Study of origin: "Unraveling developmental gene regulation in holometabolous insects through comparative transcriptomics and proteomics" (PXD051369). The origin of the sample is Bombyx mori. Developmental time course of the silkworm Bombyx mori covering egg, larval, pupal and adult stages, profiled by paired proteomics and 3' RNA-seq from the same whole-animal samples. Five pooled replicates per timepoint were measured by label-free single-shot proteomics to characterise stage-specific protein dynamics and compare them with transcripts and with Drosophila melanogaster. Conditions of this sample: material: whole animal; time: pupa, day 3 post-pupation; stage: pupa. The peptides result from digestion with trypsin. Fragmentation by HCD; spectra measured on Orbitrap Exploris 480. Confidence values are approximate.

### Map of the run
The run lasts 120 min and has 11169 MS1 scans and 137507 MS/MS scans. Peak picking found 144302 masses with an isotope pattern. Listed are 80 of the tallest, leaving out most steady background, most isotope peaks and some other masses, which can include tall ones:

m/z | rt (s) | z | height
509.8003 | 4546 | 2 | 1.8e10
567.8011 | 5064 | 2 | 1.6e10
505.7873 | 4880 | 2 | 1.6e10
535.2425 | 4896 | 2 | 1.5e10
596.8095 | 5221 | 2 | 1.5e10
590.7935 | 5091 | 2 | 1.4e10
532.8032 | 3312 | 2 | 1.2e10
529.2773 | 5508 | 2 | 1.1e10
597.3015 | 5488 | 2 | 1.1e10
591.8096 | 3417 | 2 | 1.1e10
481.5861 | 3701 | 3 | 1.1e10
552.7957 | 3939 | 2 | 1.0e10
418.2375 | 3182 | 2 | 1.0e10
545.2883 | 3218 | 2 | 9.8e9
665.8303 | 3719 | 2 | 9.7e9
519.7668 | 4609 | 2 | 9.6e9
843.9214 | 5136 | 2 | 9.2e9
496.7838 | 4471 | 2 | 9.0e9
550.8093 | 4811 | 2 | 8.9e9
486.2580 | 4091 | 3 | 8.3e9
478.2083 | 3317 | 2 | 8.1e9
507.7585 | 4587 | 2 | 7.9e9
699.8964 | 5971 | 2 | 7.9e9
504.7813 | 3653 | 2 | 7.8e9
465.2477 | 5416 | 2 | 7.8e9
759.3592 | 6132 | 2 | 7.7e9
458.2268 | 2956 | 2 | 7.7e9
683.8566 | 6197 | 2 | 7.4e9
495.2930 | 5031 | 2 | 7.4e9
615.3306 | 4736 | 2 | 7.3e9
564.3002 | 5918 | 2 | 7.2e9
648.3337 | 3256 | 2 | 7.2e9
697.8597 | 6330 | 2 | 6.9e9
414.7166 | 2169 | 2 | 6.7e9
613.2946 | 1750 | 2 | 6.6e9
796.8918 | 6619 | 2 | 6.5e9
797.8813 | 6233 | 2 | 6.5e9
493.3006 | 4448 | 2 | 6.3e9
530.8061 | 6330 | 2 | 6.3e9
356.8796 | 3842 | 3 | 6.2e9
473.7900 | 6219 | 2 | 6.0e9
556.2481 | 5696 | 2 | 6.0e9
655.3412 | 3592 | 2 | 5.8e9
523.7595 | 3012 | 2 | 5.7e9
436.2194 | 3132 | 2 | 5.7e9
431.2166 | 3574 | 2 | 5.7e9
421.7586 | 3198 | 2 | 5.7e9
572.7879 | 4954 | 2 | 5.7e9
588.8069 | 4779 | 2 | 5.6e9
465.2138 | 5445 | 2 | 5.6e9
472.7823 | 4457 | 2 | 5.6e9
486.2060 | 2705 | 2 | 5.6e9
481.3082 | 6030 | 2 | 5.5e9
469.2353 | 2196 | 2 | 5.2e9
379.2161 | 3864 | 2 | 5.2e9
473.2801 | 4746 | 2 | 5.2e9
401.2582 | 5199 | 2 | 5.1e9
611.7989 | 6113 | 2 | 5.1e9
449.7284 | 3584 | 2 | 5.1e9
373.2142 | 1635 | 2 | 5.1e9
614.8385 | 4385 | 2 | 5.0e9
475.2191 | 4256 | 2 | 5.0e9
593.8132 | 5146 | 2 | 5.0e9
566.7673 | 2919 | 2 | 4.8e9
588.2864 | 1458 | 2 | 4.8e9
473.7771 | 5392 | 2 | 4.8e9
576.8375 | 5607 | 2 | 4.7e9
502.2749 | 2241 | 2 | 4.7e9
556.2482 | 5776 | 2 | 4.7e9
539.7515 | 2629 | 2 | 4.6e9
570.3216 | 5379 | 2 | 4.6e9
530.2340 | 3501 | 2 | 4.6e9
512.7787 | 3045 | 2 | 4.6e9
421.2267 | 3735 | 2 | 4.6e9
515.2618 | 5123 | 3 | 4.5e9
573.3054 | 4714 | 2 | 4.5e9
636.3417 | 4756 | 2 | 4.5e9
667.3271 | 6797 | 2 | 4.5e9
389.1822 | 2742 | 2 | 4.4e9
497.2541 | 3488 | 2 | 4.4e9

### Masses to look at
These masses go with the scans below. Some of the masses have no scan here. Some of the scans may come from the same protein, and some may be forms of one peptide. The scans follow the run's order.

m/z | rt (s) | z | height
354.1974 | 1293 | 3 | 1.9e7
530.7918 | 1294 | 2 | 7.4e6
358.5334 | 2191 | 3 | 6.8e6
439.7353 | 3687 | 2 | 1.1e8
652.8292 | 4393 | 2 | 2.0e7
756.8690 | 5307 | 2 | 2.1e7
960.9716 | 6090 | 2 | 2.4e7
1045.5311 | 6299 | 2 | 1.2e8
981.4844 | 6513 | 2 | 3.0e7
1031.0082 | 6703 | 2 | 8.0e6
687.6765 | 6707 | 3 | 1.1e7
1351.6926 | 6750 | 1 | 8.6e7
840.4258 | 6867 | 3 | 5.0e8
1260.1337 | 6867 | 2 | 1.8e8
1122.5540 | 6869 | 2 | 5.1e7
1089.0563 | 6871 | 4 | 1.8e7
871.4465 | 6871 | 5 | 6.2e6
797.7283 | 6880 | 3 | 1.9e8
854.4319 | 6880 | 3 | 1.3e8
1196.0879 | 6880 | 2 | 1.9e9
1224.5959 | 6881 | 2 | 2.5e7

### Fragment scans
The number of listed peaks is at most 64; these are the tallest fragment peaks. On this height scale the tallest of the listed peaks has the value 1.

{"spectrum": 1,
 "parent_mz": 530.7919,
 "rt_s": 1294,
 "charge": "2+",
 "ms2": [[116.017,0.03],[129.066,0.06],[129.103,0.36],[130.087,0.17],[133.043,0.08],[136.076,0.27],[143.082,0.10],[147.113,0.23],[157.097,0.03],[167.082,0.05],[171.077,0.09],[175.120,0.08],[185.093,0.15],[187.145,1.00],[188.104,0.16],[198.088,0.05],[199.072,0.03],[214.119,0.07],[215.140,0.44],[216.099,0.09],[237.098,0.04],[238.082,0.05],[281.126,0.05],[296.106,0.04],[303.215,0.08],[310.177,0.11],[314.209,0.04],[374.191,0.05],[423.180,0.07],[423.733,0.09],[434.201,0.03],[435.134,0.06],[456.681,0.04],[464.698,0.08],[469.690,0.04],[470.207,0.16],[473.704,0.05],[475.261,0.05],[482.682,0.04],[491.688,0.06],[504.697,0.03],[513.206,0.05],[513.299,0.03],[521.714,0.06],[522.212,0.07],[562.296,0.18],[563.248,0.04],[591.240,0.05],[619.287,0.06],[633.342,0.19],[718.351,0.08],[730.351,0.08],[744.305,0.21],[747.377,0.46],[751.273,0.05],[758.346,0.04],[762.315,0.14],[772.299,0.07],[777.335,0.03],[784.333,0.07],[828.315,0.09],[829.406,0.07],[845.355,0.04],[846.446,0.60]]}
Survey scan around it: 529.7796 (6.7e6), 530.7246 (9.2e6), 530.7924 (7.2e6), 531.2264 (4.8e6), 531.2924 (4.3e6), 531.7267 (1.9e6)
Call: TIVNASGDRK (prob. 99%)
Source protein: Low molecular mass lipoprotein PBMHP-12 (P09335)
Peaks accounted for: [(129.10, "y1-H2O+"), (130.09, "y1-NH3+"), (147.11, "y1+"), (187.15, "a2+"), (198.09, "internal ASG-H2O"), (214.12, "internal VN"), (215.14, "b2+"), (216.10, "internal ASG"), (303.22, "y2+"), (314.21, "b3+"), (374.19, "y7++"), (475.26, "y4+"), (562.30, "y5+"), (730.35, "y7-NH3+"), (747.38, "y7+"), (846.45, "y8+")]

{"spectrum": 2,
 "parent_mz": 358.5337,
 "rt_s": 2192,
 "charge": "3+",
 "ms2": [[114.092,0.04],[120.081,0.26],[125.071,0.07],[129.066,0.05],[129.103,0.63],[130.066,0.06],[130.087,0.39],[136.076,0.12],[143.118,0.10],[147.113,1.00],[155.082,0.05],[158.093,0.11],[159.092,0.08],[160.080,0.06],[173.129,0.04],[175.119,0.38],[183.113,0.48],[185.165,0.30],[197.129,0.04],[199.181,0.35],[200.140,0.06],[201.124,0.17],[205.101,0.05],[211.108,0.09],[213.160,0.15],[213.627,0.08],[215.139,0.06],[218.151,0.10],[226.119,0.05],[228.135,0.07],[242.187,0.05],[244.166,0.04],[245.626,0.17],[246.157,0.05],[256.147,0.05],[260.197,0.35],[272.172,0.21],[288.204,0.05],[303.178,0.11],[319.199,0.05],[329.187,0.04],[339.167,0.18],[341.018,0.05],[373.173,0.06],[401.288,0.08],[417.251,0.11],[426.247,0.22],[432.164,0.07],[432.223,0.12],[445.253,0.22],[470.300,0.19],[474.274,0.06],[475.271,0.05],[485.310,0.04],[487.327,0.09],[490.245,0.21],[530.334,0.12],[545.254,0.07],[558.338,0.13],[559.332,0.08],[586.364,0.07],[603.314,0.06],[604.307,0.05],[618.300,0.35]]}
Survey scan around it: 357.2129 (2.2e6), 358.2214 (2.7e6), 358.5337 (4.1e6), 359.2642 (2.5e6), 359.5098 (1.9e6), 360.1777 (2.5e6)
Call: no reliable match

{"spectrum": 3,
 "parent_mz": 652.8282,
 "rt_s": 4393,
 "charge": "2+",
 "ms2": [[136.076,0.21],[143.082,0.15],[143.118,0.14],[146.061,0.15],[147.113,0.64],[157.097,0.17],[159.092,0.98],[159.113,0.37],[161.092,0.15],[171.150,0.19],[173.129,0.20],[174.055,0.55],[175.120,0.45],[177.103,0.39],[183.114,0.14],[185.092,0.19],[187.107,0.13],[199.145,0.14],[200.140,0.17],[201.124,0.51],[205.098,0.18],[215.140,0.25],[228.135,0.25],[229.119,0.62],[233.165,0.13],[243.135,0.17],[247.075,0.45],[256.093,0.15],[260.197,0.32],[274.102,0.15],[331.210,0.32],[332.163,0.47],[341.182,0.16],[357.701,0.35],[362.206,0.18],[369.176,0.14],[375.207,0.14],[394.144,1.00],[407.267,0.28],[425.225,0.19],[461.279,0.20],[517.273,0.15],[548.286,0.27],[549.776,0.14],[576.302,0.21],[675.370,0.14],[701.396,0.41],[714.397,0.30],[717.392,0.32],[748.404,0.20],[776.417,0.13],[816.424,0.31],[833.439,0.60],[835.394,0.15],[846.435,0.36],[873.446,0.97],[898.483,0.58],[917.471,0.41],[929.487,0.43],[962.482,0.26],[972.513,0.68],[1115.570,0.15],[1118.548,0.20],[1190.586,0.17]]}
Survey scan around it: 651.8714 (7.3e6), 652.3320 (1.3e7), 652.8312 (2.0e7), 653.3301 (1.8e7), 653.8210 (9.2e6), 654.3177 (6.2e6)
Call: unidentified

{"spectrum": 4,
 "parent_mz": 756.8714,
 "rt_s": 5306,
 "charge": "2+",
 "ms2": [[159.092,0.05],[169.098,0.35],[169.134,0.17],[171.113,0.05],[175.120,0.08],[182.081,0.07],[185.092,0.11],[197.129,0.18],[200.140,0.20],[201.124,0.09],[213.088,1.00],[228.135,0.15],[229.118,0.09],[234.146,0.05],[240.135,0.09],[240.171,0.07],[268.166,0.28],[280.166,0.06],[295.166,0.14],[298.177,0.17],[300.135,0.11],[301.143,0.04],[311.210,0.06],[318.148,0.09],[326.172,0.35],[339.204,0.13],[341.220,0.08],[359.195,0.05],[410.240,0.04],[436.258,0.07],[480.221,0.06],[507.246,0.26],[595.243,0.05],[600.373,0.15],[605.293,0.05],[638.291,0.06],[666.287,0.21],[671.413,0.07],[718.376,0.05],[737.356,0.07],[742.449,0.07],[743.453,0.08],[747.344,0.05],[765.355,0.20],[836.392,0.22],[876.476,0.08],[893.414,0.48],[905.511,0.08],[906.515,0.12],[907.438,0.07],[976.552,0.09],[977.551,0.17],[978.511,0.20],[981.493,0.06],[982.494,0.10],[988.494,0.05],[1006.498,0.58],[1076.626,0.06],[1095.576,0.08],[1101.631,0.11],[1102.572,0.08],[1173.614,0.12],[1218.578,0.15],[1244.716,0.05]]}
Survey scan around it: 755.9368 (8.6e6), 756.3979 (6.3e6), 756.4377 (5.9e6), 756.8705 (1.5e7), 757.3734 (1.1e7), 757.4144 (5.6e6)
Call: AVGHDGEVAGLPDIY (prob. 99%)
Source protein: Low molecular mass lipoprotein PBMHP-12 (P09335)
Peaks accounted for: [(171.11, "b2+"), (182.08, "y1+"), (200.14, "a3+"), (228.14, "b3+"), (268.17, "internal GLP"), (295.17, "y2+"), (326.17, "internal LPD"), (339.20, "internal AGLP"), (341.22, "internal VAGL"), (480.22, "b5+"), (507.25, "y4+"), (638.29, "a7+"), (666.29, "b7+"), (737.36, "a8+"), (747.34, "b8-H2O+"), (765.36, "b8+"), (836.39, "b9+"), (893.41, "b10+"), (988.49, "b11-H2O+"), (1006.50, "b11+"), (1218.58, "b13+")]

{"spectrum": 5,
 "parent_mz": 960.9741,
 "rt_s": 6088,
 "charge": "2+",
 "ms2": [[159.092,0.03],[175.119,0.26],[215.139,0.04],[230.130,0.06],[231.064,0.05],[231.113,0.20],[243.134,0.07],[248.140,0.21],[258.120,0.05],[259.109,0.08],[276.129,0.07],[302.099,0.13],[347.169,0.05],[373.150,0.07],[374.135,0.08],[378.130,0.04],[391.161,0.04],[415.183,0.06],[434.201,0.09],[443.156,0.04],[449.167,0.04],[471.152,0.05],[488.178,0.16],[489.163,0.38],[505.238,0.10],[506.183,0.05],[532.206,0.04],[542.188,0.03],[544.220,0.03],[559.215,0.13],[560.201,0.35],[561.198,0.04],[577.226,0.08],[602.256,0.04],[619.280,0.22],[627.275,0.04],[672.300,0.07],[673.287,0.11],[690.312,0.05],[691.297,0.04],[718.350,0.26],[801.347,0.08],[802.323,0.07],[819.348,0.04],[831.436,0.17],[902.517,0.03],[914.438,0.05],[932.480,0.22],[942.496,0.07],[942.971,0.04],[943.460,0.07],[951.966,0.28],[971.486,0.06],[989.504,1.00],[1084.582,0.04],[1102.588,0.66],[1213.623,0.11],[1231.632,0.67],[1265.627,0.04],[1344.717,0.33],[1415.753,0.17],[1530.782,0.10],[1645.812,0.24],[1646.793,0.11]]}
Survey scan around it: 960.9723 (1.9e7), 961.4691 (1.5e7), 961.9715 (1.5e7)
Call: QFN(+0.98)DALELGTIVNASGDR (prob. 99%)
Source protein: Low molecular mass lipoprotein PBMHP-12 (P09335)
Peaks accounted for: [(175.12, "y1+"), (215.14, "internal TI"), (231.06, "internal N(+0.98)D"), (243.13, "internal LE"), (248.14, "a2+"), (259.11, "b2-NH3+"), (302.10, "internal N(+0.98)DA"), (347.17, "y3+"), (373.15, "b3-H2O+"), (374.14, "b3-NH3+"), (378.13, "internal FN(+0.98)D"), (391.16, "b3+"), (415.18, "internal N(+0.98)DAL"), (434.20, "y4+"), (449.17, "internal FN(+0.98)DA"), (488.18, "b4-H2O+"), (489.16, "b4-NH3+"), (505.24, "y5+"), (559.22, "b5-H2O+"), (560.20, "b5-NH3+"), (577.23, "b5+"), (602.26, "y6-NH3+"), (619.28, "y6+"), (672.30, "b6-H2O+"), (673.29, "b6-NH3+"), (690.31, "b6+"), (718.35, "y7+"), (801.35, "b7-H2O+"), (802.32, "b7-NH3+"), (819.35, "b7+"), (831.44, "y8+"), (932.48, "y9+"), (951.97, "precursor-H2O++"), (971.49, "y10-H2O+"), (989.50, "y10+"), (1084.58, "y11-H2O+"), (1102.59, "y11+"), (1213.62, "y12-H2O+"), (1231.63, "y12+"), (1344.72, "y13+"), (1415.75, "y14+"), (1530.78, "y15+"), (1645.81, "y16+")]

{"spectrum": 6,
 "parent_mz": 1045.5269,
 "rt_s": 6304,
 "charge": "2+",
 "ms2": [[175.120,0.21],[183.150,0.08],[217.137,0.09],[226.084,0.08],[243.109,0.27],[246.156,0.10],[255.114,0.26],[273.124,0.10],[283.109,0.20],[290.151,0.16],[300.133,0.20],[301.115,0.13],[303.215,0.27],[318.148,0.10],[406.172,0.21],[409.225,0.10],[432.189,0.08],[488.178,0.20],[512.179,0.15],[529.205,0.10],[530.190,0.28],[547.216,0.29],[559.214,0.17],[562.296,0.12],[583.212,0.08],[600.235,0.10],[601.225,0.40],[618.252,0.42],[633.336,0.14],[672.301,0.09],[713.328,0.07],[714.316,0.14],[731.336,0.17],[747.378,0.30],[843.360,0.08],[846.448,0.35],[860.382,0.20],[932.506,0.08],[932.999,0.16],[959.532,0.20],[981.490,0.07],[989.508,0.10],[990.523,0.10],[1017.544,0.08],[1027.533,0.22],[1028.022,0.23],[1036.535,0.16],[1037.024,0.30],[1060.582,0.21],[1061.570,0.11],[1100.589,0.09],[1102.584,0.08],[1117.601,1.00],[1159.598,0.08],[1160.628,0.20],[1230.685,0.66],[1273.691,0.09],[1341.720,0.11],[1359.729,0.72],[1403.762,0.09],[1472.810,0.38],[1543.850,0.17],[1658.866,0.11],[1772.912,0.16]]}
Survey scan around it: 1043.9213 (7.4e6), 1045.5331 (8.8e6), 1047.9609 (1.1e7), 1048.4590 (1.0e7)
Call: unassigned

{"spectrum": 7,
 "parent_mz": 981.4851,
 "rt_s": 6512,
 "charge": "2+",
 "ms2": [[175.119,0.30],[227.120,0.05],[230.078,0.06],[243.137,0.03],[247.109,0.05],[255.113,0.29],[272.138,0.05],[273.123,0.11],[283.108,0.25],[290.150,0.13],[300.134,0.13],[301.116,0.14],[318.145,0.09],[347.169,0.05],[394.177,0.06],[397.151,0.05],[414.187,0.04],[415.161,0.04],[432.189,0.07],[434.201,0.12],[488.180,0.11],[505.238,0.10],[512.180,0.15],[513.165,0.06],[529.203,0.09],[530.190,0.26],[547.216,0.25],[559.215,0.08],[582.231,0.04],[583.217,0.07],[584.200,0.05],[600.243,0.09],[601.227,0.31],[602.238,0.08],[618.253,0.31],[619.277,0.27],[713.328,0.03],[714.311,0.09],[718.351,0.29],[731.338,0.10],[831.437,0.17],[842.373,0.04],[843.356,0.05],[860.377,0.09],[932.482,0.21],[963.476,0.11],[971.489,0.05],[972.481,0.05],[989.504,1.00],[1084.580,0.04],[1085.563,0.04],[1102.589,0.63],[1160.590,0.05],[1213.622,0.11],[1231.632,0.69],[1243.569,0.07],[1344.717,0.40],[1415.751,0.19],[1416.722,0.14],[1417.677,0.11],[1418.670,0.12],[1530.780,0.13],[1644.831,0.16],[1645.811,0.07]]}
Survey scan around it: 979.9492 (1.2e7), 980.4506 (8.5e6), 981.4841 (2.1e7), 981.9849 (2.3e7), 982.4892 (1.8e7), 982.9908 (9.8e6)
Call: none found

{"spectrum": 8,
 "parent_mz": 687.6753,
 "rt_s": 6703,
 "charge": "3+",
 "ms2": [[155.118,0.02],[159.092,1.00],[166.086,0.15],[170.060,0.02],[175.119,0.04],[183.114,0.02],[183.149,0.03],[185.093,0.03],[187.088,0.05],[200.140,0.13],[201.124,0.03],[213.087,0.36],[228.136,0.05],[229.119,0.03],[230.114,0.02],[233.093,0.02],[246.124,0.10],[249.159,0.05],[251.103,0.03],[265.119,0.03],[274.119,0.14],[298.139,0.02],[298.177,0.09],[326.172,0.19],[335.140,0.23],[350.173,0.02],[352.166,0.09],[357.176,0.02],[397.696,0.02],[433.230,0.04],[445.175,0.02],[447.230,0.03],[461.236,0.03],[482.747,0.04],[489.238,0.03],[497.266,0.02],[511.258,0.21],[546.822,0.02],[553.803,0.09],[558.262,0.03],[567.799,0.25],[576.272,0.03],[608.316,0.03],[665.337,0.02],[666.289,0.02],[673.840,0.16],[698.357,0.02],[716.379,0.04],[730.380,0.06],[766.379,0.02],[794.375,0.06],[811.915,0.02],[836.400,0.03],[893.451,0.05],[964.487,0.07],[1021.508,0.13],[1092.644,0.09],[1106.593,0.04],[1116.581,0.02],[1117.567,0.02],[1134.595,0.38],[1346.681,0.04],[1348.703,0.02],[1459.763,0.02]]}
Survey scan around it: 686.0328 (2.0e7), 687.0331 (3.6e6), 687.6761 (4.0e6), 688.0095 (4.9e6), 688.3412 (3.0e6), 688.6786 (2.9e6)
Call: KAVGHDGEVAGLPDIYSWF (prob. 99%)
Source protein: Low molecular mass lipoprotein PBMHP-12 (P09335)
Peaks accounted for: [(159.09, "imm. W"), (166.09, "y1+"), (183.11, "b2-NH3+"), (185.09, "internal PD-CO"), (200.14, "b2+"), (201.12, "internal EV-CO"), (213.09, "internal PD"), (228.14, "internal AVG"), (229.12, "internal EV"), (233.09, "internal YS-H2O"), (246.12, "internal SW-CO"), (251.10, "internal YS"), (274.12, "internal SW"), (326.17, "internal LPD"), (352.17, "y2+"), (357.18, "internal GEVA"), (397.70, "b8++"), (447.23, "b9++"), (482.75, "b10++"), (489.24, "internal PDIY"), (511.26, "b11++"), (567.80, "b12++"), (608.32, "b6+"), (665.34, "b7+"), (673.84, "b14++"), (730.38, "b15++"), (794.38, "b8+"), (811.92, "b16++"), (893.45, "b9+"), (964.49, "b10+"), (1021.51, "b11+"), (1106.59, "a12+"), (1116.58, "b12-H2O+"), (1117.57, "b12-NH3+"), (1134.60, "b12+"), (1346.68, "b14+"), (1459.76, "b15+")]

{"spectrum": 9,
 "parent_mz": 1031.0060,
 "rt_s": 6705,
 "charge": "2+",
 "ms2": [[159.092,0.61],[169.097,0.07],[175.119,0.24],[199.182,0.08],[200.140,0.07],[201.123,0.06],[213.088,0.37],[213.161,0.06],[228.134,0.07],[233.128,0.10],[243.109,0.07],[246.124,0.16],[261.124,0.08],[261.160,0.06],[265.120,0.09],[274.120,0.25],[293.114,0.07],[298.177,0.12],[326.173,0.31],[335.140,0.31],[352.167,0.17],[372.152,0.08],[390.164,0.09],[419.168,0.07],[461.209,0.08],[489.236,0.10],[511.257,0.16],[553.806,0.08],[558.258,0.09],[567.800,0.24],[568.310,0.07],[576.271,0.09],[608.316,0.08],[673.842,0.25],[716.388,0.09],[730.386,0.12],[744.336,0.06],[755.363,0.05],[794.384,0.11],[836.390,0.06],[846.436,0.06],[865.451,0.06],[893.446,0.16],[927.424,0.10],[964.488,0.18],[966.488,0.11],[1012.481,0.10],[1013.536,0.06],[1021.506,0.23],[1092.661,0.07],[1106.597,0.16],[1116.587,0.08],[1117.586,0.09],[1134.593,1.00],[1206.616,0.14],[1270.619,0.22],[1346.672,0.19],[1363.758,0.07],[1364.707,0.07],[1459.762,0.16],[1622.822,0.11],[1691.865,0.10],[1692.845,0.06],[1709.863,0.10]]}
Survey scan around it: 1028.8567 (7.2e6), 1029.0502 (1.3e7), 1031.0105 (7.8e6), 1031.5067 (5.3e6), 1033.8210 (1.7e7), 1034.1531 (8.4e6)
The same neutral mass as scan 8, in a different charge state and at about the same time. The peaks in common include scan 8's b11++, b12+, b12++, b14+, b14++, b15+, b15++ and y2+.
Call: KAVGHDGEVAGLPDIYSWF (prob. 99%)
Source protein: Low molecular mass lipoprotein PBMHP-12 (P09335)
Peaks accounted for: [(159.09, "imm. W"), (200.14, "b2+"), (213.09, "internal PD"), (228.13, "internal AVG"), (246.12, "internal SW-CO"), (274.12, "internal SW"), (326.17, "internal LPD"), (352.17, "y2+"), (489.24, "internal PDIY"), (511.26, "b11++"), (567.80, "b12++"), (576.27, "internal PDIYS"), (608.32, "b6+"), (673.84, "b14++"), (730.39, "b15++"), (794.38, "b8+"), (846.44, "b17-H2O++"), (865.45, "a9+"), (893.45, "b9+"), (927.42, "y7+"), (964.49, "b10+"), (1021.51, "b11+"), (1106.60, "a12+"), (1116.59, "b12-H2O+"), (1117.59, "b12-H2O+ isotope"), (1134.59, "b12+"), (1346.67, "b14+"), (1459.76, "b15+"), (1622.82, "b16+"), (1691.87, "b17-H2O+"), (1692.85, "b17-NH3+"), (1709.86, "b17+")]

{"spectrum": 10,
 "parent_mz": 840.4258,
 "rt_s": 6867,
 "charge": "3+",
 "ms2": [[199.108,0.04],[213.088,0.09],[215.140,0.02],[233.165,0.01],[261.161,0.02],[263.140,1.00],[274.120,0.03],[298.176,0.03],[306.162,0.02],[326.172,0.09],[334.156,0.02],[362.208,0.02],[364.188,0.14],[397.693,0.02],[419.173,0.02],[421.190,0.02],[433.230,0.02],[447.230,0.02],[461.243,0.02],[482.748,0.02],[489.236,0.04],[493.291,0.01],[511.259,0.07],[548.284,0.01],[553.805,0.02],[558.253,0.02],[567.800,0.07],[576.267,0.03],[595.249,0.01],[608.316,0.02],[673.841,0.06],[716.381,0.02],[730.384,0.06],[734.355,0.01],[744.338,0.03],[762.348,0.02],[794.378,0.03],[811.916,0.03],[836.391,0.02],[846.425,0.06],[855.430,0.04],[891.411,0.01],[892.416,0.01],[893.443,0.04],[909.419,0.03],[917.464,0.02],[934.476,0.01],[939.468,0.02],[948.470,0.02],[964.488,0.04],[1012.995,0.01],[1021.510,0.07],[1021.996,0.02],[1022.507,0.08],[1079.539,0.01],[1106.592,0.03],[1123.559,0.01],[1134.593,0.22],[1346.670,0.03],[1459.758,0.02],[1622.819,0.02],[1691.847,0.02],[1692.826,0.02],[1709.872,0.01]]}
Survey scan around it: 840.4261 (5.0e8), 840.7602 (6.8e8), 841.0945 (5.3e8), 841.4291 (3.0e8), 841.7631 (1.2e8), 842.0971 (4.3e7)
Against scan 8, this peptide measures about 458.25 Da heavier. Recurring here: that scan's b11++, b12+, b12++, b14+, b14++, b15+, b15++ and b16++.
Call: KAVGHDGEVAGLPDIYSWFITPF (prob. 99%)
Source protein: Low molecular mass lipoprotein PBMHP-12 (P09335)
Peaks accounted for: [(199.11, "internal TP"), (213.09, "internal PD"), (215.14, "internal IT"), (233.17, "internal FI-CO"), (261.16, "internal FI"), (263.14, "y2+"), (274.12, "internal SW"), (306.16, "internal WF-CO"), (326.17, "internal LPD"), (334.16, "internal WF"), (362.21, "internal FIT"), (364.19, "y3+"), (397.69, "b8++"), (421.19, "internal SWF"), (447.23, "b9++"), (482.75, "b10++"), (489.24, "internal PDIY"), (493.29, "b5+"), (511.26, "b11++"), (567.80, "b12++"), (576.27, "internal PDIYS"), (608.32, "b6+"), (673.84, "b14++"), (730.38, "b15++"), (762.35, "internal PDIYSW"), (794.38, "b8+"), (811.92, "b16++"), (846.43, "b17-H2O++"), (855.43, "b17++"), (893.44, "b9+"), (939.47, "b18-H2O++"), (948.47, "b18++"), (964.49, "b10+"), (1013.00, "b19-H2O++"), (1021.51, "b11+"), (1022.00, "b19++"), (1022.51, "b11+ isotope"), (1106.59, "a12+"), (1134.59, "b12+"), (1346.67, "b14+"), (1459.76, "b15+"), (1622.82, "b16+"), (1691.85, "b17-H2O+"), (1692.83, "b17-NH3+"), (1709.87, "b17+")]

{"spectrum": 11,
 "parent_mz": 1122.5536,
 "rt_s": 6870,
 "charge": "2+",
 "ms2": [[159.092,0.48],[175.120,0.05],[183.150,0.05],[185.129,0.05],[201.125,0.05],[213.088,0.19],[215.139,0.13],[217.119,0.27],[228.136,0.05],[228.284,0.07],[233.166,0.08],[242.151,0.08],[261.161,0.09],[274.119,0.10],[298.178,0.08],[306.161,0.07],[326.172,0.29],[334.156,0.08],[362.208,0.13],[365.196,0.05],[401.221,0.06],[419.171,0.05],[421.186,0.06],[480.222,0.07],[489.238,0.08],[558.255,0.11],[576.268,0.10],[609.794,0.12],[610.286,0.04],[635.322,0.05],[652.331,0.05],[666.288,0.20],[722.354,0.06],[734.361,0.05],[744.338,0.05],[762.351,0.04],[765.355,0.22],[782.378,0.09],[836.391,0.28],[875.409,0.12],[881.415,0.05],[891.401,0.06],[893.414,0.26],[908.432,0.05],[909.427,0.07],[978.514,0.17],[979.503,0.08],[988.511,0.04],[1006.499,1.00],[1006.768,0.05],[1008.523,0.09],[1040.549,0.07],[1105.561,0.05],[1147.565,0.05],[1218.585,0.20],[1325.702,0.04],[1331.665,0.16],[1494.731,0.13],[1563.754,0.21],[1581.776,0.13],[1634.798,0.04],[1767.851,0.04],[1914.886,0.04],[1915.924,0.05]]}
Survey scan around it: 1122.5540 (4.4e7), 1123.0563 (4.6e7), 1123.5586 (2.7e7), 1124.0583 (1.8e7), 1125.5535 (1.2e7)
Against scan 4, the neutral mass is about 731.36 Da heavier. Shared peaks include scan 4's b3+, b5+, b7+, b8+, b9+, b10+, b11+ and b13+.
Call: AVGHDGEVAGLPDIYSWFITP (prob. 99%)
Source protein: Low molecular mass lipoprotein PBMHP-12 (P09335)
Peaks accounted for: [(159.09, "imm. W"), (213.09, "internal PD"), (215.14, "internal IT"), (217.12, "y2+"), (228.14, "b3+"), (233.17, "internal FI-CO"), (242.15, "internal AGL"), (261.16, "internal FI"), (274.12, "internal SW"), (306.16, "internal WF-CO"), (326.17, "internal LPD"), (334.16, "internal WF"), (362.21, "internal FIT"), (365.20, "b4+"), (421.19, "internal SWF"), (480.22, "b5+"), (489.24, "internal PDIY"), (576.27, "internal PDIYS"), (609.79, "b13++"), (666.29, "b7+"), (762.35, "internal PDIYSW"), (765.36, "b8+"), (782.38, "b16-H2O++"), (836.39, "b9+"), (875.41, "b10-H2O+"), (893.41, "b10+"), (1006.50, "b11+"), (1008.52, "y8-H2O+"), (1218.59, "b13+"), (1331.67, "b14+"), (1494.73, "b15+"), (1563.75, "b16-H2O+"), (1581.78, "b16+"), (1767.85, "b17+"), (1914.89, "b18+")]

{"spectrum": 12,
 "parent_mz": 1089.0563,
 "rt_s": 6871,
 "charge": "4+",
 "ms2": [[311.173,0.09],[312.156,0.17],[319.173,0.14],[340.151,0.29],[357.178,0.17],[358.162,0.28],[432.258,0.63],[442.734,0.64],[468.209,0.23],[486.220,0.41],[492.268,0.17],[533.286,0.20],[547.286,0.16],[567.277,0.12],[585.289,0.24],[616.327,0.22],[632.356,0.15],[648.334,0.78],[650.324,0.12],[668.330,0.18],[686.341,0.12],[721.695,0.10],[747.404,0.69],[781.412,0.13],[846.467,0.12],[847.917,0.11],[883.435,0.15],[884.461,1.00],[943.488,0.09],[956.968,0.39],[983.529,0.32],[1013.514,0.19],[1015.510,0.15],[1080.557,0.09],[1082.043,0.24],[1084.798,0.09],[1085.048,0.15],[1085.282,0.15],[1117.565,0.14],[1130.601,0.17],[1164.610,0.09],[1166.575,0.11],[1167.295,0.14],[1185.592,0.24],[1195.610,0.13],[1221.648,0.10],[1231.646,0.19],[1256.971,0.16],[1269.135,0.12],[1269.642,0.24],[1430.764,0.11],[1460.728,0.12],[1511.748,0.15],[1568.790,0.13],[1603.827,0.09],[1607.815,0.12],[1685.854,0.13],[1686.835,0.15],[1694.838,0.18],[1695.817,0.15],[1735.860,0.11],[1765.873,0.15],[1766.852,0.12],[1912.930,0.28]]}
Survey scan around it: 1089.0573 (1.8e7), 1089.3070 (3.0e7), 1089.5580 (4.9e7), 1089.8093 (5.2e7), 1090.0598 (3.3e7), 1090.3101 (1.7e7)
Call: EEVQVTLGPQHLVGETVFGVAHIFASFNDTFVHVTDLSGR (prob. 99%)
Source protein: Small ribosomal subunit protein uS11 (RpS14, Q5UAM9)
Peaks accounted for: [(319.17, "y3+"), (340.15, "b3-H2O+"), (357.18, "internal EVQ"), (358.16, "b3+"), (432.26, "y4+"), (442.73, "y8++"), (468.21, "b4-H2O+"), (486.22, "b4+"), (492.27, "y9++"), (547.29, "y5+"), (567.28, "b5-H2O+"), (585.29, "b5+"), (616.33, "y11++"), (632.36, "internal PQHLVG"), (648.33, "y6+"), (668.33, "b6-H2O+"), (686.34, "b6+"), (721.70, "y19+++"), (747.40, "y7+"), (781.41, "b7-H2O+"), (847.92, "y15++"), (883.44, "y16++"), (884.46, "y8+"), (956.97, "y17++"), (983.53, "y9+"), (1013.51, "y18++"), (1082.04, "y19++"), (1084.80, "precursor-NH3++++"), (1085.05, "precursor-NH3++++ isotope"), (1117.57, "y20++"), (1130.60, "y10+"), (1164.61, "b22++"), (1185.59, "y33+++"), (1195.61, "y22++"), (1231.65, "y11+"), (1256.97, "y35+++"), (1269.14, "y23++"), (1269.64, "b35+++"), (1430.76, "b13+"), (1460.73, "y13+"), (1511.75, "y28++"), (1685.85, "b31++"), (1694.84, "y15+"), (1765.87, "y16+"), (1912.93, "y17+")]

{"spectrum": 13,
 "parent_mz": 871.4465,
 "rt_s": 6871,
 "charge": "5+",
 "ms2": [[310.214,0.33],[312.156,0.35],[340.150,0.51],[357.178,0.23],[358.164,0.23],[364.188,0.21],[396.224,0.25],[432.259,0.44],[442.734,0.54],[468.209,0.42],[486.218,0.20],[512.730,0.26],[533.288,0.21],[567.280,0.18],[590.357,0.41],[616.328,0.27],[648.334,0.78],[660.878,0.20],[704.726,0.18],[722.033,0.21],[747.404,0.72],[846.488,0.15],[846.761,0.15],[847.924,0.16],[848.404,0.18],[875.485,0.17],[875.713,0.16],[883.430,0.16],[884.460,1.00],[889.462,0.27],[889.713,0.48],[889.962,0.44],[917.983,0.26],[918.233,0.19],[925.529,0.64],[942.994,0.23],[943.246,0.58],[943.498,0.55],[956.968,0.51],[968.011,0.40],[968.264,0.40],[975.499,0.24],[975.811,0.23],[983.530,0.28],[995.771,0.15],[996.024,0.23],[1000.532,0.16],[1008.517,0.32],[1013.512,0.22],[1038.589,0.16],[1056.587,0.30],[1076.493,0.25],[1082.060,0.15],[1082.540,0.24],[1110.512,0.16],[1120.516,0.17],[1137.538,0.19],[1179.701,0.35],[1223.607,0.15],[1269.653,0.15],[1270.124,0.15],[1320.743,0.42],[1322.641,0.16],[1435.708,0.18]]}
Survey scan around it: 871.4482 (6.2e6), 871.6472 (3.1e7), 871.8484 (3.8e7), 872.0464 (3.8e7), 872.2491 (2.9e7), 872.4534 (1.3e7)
Same neutral mass as scan 12, at another charge and at about the same time. The peaks in common include that scan's y8+, y8++, y9+, y11++, y15++, y16++, y17++ and y18++.
Call: EEVQVTLGPQHLVGETVFGVAHIFASFNDTFVHVTDLSGR (prob. 90%)
Source protein: Small ribosomal subunit protein uS11 (RpS14, Q5UAM9)
Peaks accounted for: [(340.15, "b3-H2O+"), (357.18, "internal EVQ"), (358.16, "b3+"), (396.22, "internal LGPQ"), (432.26, "y4+"), (442.73, "y8++"), (468.21, "b4-H2O+"), (486.22, "b4+"), (567.28, "b5-H2O+"), (616.33, "y11++"), (648.33, "y6+"), (747.40, "y7+"), (847.92, "y15++"), (883.43, "y16++"), (884.46, "y8+"), (956.97, "y17++"), (983.53, "y9+"), (1013.51, "y18++"), (1269.65, "b35+++")]

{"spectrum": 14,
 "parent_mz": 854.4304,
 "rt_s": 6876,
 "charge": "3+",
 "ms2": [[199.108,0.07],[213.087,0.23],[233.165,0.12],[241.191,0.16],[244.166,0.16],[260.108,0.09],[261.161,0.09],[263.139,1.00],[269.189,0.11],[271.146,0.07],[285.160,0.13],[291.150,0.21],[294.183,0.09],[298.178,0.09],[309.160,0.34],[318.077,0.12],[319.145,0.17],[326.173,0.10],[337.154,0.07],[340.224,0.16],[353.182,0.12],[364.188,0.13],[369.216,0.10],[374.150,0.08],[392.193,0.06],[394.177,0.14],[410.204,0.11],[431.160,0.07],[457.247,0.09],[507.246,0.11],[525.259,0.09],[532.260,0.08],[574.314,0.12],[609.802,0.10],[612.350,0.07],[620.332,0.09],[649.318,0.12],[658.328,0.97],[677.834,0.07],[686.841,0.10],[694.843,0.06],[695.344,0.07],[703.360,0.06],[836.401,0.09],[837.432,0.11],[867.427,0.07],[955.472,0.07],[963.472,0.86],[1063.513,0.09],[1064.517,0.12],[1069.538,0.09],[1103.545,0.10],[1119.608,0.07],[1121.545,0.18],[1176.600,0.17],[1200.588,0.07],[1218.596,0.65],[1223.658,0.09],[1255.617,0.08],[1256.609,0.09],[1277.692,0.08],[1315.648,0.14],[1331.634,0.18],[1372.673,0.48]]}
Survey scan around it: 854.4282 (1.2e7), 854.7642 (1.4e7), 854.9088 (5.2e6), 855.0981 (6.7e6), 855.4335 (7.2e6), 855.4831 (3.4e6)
Call: (+42.01)-KAVGHDGEVAGLPDIYSWFITPF (prob. 30%)
Source protein: Low molecular mass lipoprotein PBMHP-12 (P09335), if the peptide is right
Peaks accounted for: [(263.14, "y2+"), (364.19, "y3+"), (532.26, "b11++"), (694.84, "b14++"), (695.34, "b14++ isotope"), (836.40, "b8+"), (867.43, "b17-H2O++"), (1063.51, "b11+"), (1176.60, "b12+"), (1256.61, "b13-NH3+")]

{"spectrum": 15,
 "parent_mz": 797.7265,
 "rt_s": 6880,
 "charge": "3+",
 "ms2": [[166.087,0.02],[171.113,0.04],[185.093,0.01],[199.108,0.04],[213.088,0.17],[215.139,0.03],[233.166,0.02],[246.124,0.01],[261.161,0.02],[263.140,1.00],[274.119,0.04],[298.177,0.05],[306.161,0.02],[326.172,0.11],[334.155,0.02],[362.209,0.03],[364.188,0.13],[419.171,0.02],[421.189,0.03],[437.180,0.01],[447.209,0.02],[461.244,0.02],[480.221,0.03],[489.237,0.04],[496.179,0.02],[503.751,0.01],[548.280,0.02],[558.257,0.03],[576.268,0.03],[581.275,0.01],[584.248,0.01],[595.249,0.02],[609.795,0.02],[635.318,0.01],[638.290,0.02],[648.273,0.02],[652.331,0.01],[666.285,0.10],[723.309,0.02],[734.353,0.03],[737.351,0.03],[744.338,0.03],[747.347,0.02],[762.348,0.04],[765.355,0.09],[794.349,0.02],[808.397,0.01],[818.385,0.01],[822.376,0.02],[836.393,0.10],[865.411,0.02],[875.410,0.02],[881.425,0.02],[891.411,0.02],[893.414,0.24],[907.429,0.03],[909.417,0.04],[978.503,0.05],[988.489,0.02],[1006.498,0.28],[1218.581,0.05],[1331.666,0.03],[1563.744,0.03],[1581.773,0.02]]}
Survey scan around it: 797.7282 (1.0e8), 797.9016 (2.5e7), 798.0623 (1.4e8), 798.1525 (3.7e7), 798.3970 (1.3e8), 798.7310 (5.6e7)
Relative to scan 10, this peptide measures about 128.10 Da lighter. Shared peaks include scan 10's y2+ and y3+. Shifted by that mass: scan 10's b6+ to 480.22 (b5+ here), b8+ to 666.29 (b7+ here), b9+ to 765.36 (b8+ here), b10+ to 836.39 (b9+ here), b11+ to 893.41 (b10+ here).
Call: AVGHDGEVAGLPDIYSWFITPF (prob. 99%)
Source protein: Low molecular mass lipoprotein PBMHP-12 (P09335)
Peaks accounted for: [(166.09, "y1+"), (171.11, "b2+"), (185.09, "internal PD-CO"), (199.11, "internal TP"), (213.09, "internal PD"), (215.14, "internal IT"), (233.17, "internal FI-CO"), (246.12, "internal SW-CO"), (261.16, "internal FI"), (263.14, "y2+"), (274.12, "internal SW"), (306.16, "internal WF-CO"), (326.17, "internal LPD"), (334.16, "internal WF"), (362.21, "internal FIT"), (364.19, "y3+"), (419.17, "internal YSW-H2O"), (421.19, "internal SWF"), (437.18, "internal YSW"), (447.21, "b10++"), (480.22, "b5+"), (489.24, "internal PDIY"), (503.75, "b11++"), (576.27, "internal PDIYS"), (584.25, "internal YSWF"), (609.80, "b13++"), (638.29, "a7+"), (648.27, "b7-H2O+"), (666.29, "b7+"), (747.35, "b8-H2O+"), (762.35, "internal PDIYSW"), (765.36, "b8+"), (808.40, "a9+"), (818.39, "b9-H2O+"), (836.39, "b9+"), (875.41, "b10-H2O+"), (893.41, "b10+"), (978.50, "a11+"), (988.49, "b11-H2O+"), (1006.50, "b11+"), (1218.58, "b13+"), (1331.67, "b14+"), (1563.74, "b16-H2O+")]

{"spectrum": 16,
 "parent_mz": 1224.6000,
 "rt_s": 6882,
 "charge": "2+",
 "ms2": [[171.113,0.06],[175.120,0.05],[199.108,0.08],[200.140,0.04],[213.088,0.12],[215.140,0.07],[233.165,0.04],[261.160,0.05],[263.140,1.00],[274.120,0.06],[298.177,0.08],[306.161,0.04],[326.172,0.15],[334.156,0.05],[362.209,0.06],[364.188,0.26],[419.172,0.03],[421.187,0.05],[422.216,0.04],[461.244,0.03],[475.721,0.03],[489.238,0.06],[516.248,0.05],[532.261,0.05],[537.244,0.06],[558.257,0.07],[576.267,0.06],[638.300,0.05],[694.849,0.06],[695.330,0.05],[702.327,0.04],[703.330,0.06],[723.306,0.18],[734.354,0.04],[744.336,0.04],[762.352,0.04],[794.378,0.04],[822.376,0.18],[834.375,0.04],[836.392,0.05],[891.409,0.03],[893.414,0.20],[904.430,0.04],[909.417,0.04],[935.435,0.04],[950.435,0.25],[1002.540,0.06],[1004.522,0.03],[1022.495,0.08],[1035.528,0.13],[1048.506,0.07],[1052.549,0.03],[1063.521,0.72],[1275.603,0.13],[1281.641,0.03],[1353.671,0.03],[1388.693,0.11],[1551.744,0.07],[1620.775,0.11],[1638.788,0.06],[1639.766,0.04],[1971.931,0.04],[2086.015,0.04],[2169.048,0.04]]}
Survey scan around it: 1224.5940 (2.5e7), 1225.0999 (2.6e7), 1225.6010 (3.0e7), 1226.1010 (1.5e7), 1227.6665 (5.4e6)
Against scan 15, the neutral mass is about 57.03 Da heavier. Recurring here: that scan's b2+, y2+ and y3+. Moved by the same mass: that scan's b5+ to 537.24, b7+ to 723.31, b8+ to 822.38, b9+ to 893.41, b10+ to 950.44.
Call: AVGH(+57.02)DGEVAGLPDIYSWFITPF (prob. 70%)
Source protein: Low molecular mass lipoprotein PBMHP-12 (P09335), if the peptide is right
Peaks accounted for: [(171.11, "b2+"), (199.11, "internal TP"), (200.14, "a3+"), (213.09, "internal PD"), (215.14, "internal IT"), (233.17, "internal FI-CO"), (261.16, "internal FI"), (263.14, "y2+"), (274.12, "internal SW"), (306.16, "internal WF-CO"), (326.17, "internal LPD"), (334.16, "internal WF"), (362.21, "internal FIT"), (364.19, "y3+"), (421.19, "internal SWF"), (422.22, "b4+"), (489.24, "internal PDIY"), (532.26, "b11++"), (537.24, "b5+"), (576.27, "internal PDIYS"), (638.30, "b13++"), (694.85, "b14++"), (723.31, "b7+"), (762.35, "internal PDIYSW"), (794.38, "a8+"), (822.38, "b8+"), (893.41, "b9+"), (950.44, "b10+"), (1035.53, "a11+"), (1063.52, "b11+"), (1275.60, "b13+"), (1388.69, "b14+"), (1551.74, "b15+"), (1620.78, "b16-H2O+"), (1638.79, "b16+"), (1971.93, "b18+")]

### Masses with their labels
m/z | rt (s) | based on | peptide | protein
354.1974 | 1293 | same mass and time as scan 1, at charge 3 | TIVNASGDRK | Low molecular mass lipoprotein PBMHP-12 (P09335)
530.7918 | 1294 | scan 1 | TIVNASGDRK | Low molecular mass lipoprotein PBMHP-12 (P09335)
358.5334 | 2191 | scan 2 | unassigned | -
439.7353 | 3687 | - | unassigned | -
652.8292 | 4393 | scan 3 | unassigned | -
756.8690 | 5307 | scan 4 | AVGHDGEVAGLPDIY | Low molecular mass lipoprotein PBMHP-12 (P09335)
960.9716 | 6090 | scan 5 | QFN(+0.98)DALELGTIVNASGDR | Low molecular mass lipoprotein PBMHP-12 (P09335)
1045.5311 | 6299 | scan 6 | unassigned | -
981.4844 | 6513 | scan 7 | unassigned | -
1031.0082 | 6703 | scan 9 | KAVGHDGEVAGLPDIYSWF | Low molecular mass lipoprotein PBMHP-12 (P09335)
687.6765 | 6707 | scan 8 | KAVGHDGEVAGLPDIYSWF | Low molecular mass lipoprotein PBMHP-12 (P09335)
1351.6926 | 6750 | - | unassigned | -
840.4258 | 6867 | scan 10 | KAVGHDGEVAGLPDIYSWFITPF | Low molecular mass lipoprotein PBMHP-12 (P09335)
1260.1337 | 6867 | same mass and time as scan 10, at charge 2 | KAVGHDGEVAGLPDIYSWFITPF | Low molecular mass lipoprotein PBMHP-12 (P09335)
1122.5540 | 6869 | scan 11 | AVGHDGEVAGLPDIYSWFITP | Low molecular mass lipoprotein PBMHP-12 (P09335)
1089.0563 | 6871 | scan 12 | EEVQVTLGPQHLVGETVFGVAHIFASFNDTFVHVTDLSGR | RpS14
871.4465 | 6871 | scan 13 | EEVQVTLGPQHLVGETVFGVAHIFASFNDTFVHVTDLSGR | RpS14
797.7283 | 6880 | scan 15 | AVGHDGEVAGLPDIYSWFITPF | Low molecular mass lipoprotein PBMHP-12 (P09335)
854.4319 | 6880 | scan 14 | (+42.01)-KAVGHDGEVAGLPDIYSWFITPF (only a guess) | Low molecular mass lipoprotein PBMHP-12 (P09335), if the peptide is right
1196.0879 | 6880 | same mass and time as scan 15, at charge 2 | AVGHDGEVAGLPDIYSWFITPF | Low molecular mass lipoprotein PBMHP-12 (P09335)
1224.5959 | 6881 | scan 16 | AVGH(+57.02)DGEVAGLPDIYSWFITPF (uncertain) | Low molecular mass lipoprotein PBMHP-12 (P09335), if the peptide is right

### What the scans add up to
- Scans 1, 4, 5, 8, 9, 10, 11 and 15: 7 peptides of Low molecular mass lipoprotein PBMHP-12 (P09335). These scans cover residues 224-264 of its 264 residues. Scans 14 and 16 may belong here too.